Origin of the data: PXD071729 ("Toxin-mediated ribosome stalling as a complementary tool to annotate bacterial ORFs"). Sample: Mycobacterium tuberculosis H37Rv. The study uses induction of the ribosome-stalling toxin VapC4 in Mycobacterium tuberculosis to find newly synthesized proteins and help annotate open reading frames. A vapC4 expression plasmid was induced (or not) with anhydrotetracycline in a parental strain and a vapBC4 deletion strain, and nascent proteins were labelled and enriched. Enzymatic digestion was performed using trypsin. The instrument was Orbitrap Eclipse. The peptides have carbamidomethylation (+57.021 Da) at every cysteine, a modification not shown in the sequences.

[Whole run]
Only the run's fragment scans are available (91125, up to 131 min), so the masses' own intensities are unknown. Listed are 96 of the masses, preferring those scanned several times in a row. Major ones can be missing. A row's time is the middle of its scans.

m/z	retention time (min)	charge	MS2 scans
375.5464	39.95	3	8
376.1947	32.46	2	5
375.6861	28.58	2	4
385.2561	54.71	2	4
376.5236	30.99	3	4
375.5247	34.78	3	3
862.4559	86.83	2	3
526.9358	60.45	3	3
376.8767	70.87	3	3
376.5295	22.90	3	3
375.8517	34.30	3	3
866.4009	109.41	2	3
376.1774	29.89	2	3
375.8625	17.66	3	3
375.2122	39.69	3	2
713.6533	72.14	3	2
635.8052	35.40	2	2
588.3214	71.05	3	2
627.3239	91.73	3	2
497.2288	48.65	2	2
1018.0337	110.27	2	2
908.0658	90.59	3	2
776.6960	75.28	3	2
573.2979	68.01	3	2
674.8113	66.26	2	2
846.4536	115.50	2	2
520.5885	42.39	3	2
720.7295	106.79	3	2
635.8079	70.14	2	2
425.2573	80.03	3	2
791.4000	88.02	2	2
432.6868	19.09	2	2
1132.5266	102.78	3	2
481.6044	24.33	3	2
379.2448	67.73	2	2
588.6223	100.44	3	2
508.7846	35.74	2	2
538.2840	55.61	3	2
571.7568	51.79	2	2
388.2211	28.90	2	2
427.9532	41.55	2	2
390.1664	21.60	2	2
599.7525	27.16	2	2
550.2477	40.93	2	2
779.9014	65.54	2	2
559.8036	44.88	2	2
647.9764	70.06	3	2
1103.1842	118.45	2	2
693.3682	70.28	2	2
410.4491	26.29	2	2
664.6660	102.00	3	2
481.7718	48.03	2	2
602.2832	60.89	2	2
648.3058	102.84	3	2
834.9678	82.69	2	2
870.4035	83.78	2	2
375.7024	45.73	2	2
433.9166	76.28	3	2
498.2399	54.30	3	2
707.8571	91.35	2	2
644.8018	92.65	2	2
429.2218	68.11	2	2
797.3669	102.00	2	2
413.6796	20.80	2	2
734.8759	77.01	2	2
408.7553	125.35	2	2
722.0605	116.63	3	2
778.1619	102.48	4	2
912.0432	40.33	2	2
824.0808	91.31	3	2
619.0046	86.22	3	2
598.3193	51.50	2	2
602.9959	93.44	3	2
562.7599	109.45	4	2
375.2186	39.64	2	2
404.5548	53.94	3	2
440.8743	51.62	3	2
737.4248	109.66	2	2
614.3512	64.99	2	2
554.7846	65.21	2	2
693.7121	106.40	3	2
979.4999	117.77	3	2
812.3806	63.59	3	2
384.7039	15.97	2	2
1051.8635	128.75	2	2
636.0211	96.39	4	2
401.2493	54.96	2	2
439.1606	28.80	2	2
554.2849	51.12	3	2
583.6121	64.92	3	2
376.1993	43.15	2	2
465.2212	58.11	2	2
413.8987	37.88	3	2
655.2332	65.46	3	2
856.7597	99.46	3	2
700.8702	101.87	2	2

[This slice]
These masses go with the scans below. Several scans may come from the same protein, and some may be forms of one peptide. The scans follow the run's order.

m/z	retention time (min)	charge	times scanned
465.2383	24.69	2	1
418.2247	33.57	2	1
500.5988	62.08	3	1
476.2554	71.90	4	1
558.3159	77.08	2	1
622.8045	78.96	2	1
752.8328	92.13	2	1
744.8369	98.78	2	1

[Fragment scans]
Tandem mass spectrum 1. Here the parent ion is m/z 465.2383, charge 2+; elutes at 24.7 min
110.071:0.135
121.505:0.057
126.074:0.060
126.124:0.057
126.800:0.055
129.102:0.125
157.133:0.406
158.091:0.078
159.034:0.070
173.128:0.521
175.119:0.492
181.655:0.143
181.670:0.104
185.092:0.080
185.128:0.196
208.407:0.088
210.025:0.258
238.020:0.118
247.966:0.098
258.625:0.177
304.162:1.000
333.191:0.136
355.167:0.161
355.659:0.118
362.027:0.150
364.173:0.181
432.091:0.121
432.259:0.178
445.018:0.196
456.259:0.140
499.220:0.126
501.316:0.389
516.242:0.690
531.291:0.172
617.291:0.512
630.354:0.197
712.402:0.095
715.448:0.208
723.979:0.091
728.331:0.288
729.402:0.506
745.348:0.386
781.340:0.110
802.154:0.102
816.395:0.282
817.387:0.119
Best match: LAQTPDER
Posterior probability: 99%
Source protein: Peptidase M20 domain-containing protein 2 (amiB1, L7N690)
Peak identities:
a2	157.133
y1-17	158.091
y1	175.119
b2	185.128
y4^2+	258.625
y2	304.162
y6-18^2+	364.173
y4-17	499.220
y4	516.242
y5	617.291
y6-17	728.331
y6	745.348
y7	816.395

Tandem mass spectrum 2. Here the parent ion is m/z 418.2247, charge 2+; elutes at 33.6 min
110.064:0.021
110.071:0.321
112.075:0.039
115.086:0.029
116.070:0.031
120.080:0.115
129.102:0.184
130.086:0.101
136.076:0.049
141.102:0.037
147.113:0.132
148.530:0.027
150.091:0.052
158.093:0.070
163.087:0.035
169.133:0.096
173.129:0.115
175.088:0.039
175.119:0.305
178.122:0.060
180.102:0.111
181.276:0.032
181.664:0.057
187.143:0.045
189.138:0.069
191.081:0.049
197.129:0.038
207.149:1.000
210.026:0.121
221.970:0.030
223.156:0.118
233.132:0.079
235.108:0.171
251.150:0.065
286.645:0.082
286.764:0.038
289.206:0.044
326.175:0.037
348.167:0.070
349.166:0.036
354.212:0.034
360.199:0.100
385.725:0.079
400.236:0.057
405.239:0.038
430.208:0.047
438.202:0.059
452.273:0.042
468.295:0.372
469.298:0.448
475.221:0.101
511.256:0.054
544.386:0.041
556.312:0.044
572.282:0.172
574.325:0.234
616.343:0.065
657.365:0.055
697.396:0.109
Best match: unidentified

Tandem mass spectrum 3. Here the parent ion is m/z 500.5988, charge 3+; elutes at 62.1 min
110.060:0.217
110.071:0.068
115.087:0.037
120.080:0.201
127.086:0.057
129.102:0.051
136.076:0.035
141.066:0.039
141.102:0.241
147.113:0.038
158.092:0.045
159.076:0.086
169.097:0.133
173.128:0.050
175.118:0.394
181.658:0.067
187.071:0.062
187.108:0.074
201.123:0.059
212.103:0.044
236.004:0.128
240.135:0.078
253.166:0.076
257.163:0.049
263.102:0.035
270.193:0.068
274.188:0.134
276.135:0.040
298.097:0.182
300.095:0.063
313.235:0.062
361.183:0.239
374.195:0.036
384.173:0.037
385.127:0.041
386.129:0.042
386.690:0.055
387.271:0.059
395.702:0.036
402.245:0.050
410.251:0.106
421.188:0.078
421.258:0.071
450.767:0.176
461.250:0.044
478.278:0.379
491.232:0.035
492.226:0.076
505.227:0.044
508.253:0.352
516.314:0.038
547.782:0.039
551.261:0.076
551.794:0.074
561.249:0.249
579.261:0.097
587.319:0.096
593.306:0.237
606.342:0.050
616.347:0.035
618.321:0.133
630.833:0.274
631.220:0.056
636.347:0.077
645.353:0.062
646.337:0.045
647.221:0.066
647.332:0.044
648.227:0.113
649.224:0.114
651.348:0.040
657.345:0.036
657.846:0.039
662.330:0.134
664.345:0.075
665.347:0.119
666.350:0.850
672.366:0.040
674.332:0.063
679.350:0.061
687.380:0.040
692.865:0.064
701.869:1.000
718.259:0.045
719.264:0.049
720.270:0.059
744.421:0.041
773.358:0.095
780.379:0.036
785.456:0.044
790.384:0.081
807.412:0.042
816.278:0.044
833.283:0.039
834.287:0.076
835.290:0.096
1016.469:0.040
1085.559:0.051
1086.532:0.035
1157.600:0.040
Best match: PAASASDRVEELVR
Posterior probability: 99%
Source protein: Peptidase M20 domain-containing protein 2 (amiB1, L7N690)
Peak identities:
a2	141.102
y1-17	158.092
b2	169.097
y1	175.118
b3	240.135
y2-17	257.163
y2	274.188
y3	387.271
y7^2+	450.767
y4	516.314
y9^2+	551.794
y10^2+	587.319
y11^2+	630.833
y5	645.353
y12-18^2+	657.345
y12-18^2+ M+1	657.846
y12^2+	666.350
y13-18^2+	692.865
y13^2+	701.869
y6	744.421
y9-17	1085.559
Likely interfering peptide: CHSFDADADGFVR, 3+, precursor 499.55. Ions: b2 298.097, b3 385.127, y3 421.258, y4 478.278, y5 593.306, b5 647.221, y6 664.345, b6 718.259, b7 833.283

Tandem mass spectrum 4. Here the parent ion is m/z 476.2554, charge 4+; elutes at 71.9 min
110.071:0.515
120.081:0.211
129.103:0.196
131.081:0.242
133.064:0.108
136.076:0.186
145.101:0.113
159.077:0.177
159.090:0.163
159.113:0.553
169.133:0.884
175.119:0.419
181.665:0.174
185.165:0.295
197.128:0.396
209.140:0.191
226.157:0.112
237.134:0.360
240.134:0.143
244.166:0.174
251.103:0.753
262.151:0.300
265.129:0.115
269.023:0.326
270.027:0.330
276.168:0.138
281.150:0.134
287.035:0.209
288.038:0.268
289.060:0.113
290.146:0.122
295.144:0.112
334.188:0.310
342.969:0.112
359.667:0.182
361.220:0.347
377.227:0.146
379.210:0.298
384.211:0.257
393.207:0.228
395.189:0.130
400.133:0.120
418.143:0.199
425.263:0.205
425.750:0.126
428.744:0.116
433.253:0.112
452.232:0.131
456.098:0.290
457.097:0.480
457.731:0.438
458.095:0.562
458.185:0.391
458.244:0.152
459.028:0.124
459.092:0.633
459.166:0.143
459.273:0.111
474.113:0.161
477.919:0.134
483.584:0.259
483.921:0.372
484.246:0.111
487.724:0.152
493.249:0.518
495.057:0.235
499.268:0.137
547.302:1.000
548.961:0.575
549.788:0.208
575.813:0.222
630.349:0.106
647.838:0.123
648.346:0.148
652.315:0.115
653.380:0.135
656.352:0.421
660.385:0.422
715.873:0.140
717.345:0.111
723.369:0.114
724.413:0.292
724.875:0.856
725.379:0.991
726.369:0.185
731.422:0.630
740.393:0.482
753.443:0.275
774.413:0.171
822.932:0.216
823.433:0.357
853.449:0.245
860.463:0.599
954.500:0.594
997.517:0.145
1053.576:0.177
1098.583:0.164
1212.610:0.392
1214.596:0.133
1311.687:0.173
Best match: ASVPVHVNTHEALWVSR
Posterior probability: 99%
Source protein: Possible glyoxalase II (Hydroxyacylglutathione hydrolase) (GLX II) (Rv0634c, I6Y4A5)
Peak identities:
H immonium	110.071
a2	131.081
b2	159.077
W immonium	159.090
y1	175.119
b3-18	240.134
y2	262.151
PVH internal	334.188
y3	361.220
VPVH internal	433.253
y12^3+	483.584
y12^3+ M+1	483.921
y8^2+	499.268
y4	547.302
y14^3+	548.961
y9^2+	549.788
y11-17^2+	647.838
PVHVNT internal	648.346
y11^2+	656.352
y5	660.385
y12-18^2+	715.873
y12^2+	724.875
y12^2+ M+1	725.379
y6	731.422
y13^2+	774.413
y14^2+	822.932
y14^2+ M+1	823.433
y7	860.463
y8	997.517
y9	1098.583
y10	1212.610
y11	1311.687
Likely interfering peptide: DYPVTEADILHR, 3+, precursor 476.91. Ions: y3 425.263, y6 724.413, y7 853.449, y8 954.500, y9 1053.576

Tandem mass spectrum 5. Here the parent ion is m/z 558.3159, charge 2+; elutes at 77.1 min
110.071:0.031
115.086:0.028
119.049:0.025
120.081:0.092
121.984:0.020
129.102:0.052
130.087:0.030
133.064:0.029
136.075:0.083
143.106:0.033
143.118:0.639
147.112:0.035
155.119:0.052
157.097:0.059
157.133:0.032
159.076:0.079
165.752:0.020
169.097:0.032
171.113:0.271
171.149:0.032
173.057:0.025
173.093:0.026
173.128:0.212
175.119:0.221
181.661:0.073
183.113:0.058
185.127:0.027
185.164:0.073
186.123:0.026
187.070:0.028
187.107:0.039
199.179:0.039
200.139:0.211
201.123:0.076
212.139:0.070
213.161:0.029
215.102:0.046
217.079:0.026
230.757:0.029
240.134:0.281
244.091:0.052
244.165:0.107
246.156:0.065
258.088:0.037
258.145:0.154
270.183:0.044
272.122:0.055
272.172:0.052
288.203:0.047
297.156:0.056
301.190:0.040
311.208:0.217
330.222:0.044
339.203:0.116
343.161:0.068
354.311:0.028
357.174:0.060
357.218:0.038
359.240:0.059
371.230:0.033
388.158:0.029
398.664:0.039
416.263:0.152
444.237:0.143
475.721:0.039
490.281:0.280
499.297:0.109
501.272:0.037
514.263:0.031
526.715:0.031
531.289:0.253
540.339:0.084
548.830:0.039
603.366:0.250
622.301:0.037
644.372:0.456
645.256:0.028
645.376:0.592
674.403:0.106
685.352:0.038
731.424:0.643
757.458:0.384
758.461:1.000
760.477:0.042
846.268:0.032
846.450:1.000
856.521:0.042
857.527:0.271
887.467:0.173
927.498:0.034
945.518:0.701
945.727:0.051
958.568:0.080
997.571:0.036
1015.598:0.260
Best match: AVVDGAIMLAR
Posterior probability: 99%
Source protein: Peptidase M20 domain-containing protein 2 (amiB1, L7N690)
Peak identities:
a2	143.118
b2	171.113
y1	175.119
DGA internal	244.091
y2	246.156
b3	270.183
VDG internal	272.122
VDGA internal	343.161
DGAI internal	357.174
y3	359.240
y4	490.281
y5	603.366
y6	674.403
y7	731.424
y8	846.450
y9	945.518
Likely interfering peptide: VGTVIIDQLR, 2+, precursor 557.33. Ions: b2 157.097, b3 258.145, y2 288.203, y3 416.263, y4 531.289, y5 644.372, y6 757.458, y7 856.521

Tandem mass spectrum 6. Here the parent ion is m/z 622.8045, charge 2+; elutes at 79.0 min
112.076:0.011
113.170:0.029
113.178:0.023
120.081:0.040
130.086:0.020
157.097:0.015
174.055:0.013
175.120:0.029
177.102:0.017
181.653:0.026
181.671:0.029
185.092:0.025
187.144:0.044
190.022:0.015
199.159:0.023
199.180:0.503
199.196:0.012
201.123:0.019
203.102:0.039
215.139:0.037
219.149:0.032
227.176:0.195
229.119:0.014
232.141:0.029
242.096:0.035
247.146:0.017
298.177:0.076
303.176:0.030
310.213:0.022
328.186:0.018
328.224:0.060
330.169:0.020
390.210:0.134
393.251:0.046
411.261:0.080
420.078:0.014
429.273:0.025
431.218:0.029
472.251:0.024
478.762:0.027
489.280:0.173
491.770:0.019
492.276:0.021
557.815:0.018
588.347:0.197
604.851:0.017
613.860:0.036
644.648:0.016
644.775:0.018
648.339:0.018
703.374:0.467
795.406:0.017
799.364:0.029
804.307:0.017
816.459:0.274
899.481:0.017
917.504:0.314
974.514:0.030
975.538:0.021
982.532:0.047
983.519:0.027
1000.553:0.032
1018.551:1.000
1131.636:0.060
Best match: no confident match
Several fragments fit a peptide of similar m/z: IITTLDVVSAGR, 2+, precursor 622.86. Ions: y1 175.120, b2 227.176, y2 232.141, y3 303.176, b3 328.224, y4 390.210, b4 429.273, y5 489.280, y6 588.347, y7 703.374, y8 816.459, y9 917.504, y10 1018.551, y11 1131.636

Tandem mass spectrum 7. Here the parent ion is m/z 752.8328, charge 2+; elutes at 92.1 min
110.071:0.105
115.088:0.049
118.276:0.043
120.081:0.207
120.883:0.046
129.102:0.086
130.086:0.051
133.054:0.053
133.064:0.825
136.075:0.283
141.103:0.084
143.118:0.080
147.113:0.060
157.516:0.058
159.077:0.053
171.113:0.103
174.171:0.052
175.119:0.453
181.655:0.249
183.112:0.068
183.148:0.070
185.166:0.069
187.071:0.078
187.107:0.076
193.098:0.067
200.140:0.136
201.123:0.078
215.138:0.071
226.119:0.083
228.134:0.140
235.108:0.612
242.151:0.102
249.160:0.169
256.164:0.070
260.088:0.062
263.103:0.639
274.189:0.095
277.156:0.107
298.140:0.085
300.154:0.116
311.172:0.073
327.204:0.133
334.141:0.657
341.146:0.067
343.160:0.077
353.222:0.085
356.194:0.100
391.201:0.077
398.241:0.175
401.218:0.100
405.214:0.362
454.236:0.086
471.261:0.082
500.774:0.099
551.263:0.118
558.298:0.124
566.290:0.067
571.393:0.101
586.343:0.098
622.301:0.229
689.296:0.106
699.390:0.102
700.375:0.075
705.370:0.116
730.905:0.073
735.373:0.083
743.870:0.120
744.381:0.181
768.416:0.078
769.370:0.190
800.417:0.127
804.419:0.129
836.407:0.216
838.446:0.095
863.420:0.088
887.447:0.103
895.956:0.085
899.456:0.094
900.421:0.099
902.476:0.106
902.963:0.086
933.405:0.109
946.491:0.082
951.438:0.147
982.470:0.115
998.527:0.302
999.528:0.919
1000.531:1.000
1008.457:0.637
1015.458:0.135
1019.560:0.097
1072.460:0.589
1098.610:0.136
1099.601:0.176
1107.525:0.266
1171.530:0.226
Best match: DFAVGDMFATQM(+15.99)R
Posterior probability: 99%
Source protein: Possible glyoxalase II (Hydroxyacylglutathione hydrolase) (GLX II) (Rv0634c, I6Y4A5)
Peak identities:
F immonium	120.081
y1	175.119
AVG internal	228.134
a2	235.108
b2	263.103
b3	334.141
AVGD internal	343.160
y4	551.263
y5	622.301
y6-64	705.370
y6	769.370
y7-64	836.407
y8-64	951.438
y9-64	1008.457
y9	1072.460
y10-64	1107.525
y10	1171.530

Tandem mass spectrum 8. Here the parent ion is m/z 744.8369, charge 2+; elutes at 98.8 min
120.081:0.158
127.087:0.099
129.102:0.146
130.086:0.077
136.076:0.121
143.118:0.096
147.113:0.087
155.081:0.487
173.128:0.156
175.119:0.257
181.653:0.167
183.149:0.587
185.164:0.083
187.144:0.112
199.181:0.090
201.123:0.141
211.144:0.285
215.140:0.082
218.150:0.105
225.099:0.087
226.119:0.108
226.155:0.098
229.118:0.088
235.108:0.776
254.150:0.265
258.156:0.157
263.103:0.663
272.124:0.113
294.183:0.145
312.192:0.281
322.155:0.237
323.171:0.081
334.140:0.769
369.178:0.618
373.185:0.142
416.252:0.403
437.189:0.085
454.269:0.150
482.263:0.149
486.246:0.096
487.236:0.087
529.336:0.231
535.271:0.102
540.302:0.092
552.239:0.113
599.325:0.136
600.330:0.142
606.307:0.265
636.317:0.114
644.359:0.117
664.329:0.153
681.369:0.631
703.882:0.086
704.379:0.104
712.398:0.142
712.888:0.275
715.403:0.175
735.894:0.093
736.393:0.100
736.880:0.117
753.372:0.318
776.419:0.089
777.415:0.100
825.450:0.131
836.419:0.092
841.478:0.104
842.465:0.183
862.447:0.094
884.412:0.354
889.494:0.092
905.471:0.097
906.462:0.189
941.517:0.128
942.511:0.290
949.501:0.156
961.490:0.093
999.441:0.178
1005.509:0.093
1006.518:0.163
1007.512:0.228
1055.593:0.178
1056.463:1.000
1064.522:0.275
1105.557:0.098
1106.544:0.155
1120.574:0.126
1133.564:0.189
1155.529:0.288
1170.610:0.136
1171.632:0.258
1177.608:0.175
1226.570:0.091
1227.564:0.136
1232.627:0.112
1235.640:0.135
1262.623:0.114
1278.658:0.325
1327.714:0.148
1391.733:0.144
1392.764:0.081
Relative to scan 7, this peptide measures about 15.99 Da lighter. Recurring here: that scan's b2, b3 and y1. Shifted by that mass: scan 7's y4 to 535.271, y5 to 606.307, y6 to 753.372, y9 to 1056.463, y10 to 1155.529.
Best match: DFAVGDMFATQMR
Posterior probability: 99%
Source protein: Possible glyoxalase II (Hydroxyacylglutathione hydrolase) (GLX II) (Rv0634c, I6Y4A5)
Peak identities:
F immonium	120.081
y1	175.119
a2	235.108
b2	263.103
VGD internal	272.124
b3	334.140
y4	535.271
y5	606.307
y6	753.372
y7	884.412
y8	999.441
y9	1056.463
y10	1155.529
y11	1226.570
y11 M+1	1227.564

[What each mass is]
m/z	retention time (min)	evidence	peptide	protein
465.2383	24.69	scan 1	LAQTPDER	amiB1
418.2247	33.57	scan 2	not assigned	-
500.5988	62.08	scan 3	PAASASDRVEELVR	amiB1
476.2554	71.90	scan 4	ASVPVHVNTHEALWVSR	Possible glyoxalase II (Hydroxyacylglutathione hydrolase) (GLX II) (I6Y4A5)
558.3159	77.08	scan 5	AVVDGAIMLAR	amiB1
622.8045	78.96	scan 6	not assigned	-
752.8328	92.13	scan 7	DFAVGDMFATQM(+15.99)R	Possible glyoxalase II (Hydroxyacylglutathione hydrolase) (GLX II) (I6Y4A5)
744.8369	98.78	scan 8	DFAVGDMFATQMR	Possible glyoxalase II (Hydroxyacylglutathione hydrolase) (GLX II) (I6Y4A5)

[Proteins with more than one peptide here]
- Scans 1, 3 and 5: 3 peptides of Peptidase M20 domain-containing protein 2 (amiB1, L7N690). These scans cover residues 2-15, 359-369 and 374-381 of its 394 residues.
- Scans 4, 7 and 8: 2 peptides of Possible glyoxalase II (Hydroxyacylglutathione hydrolase) (GLX II) (Rv0634c, I6Y4A5). These scans cover residues 16-28 and 97-113 of its 237 residues.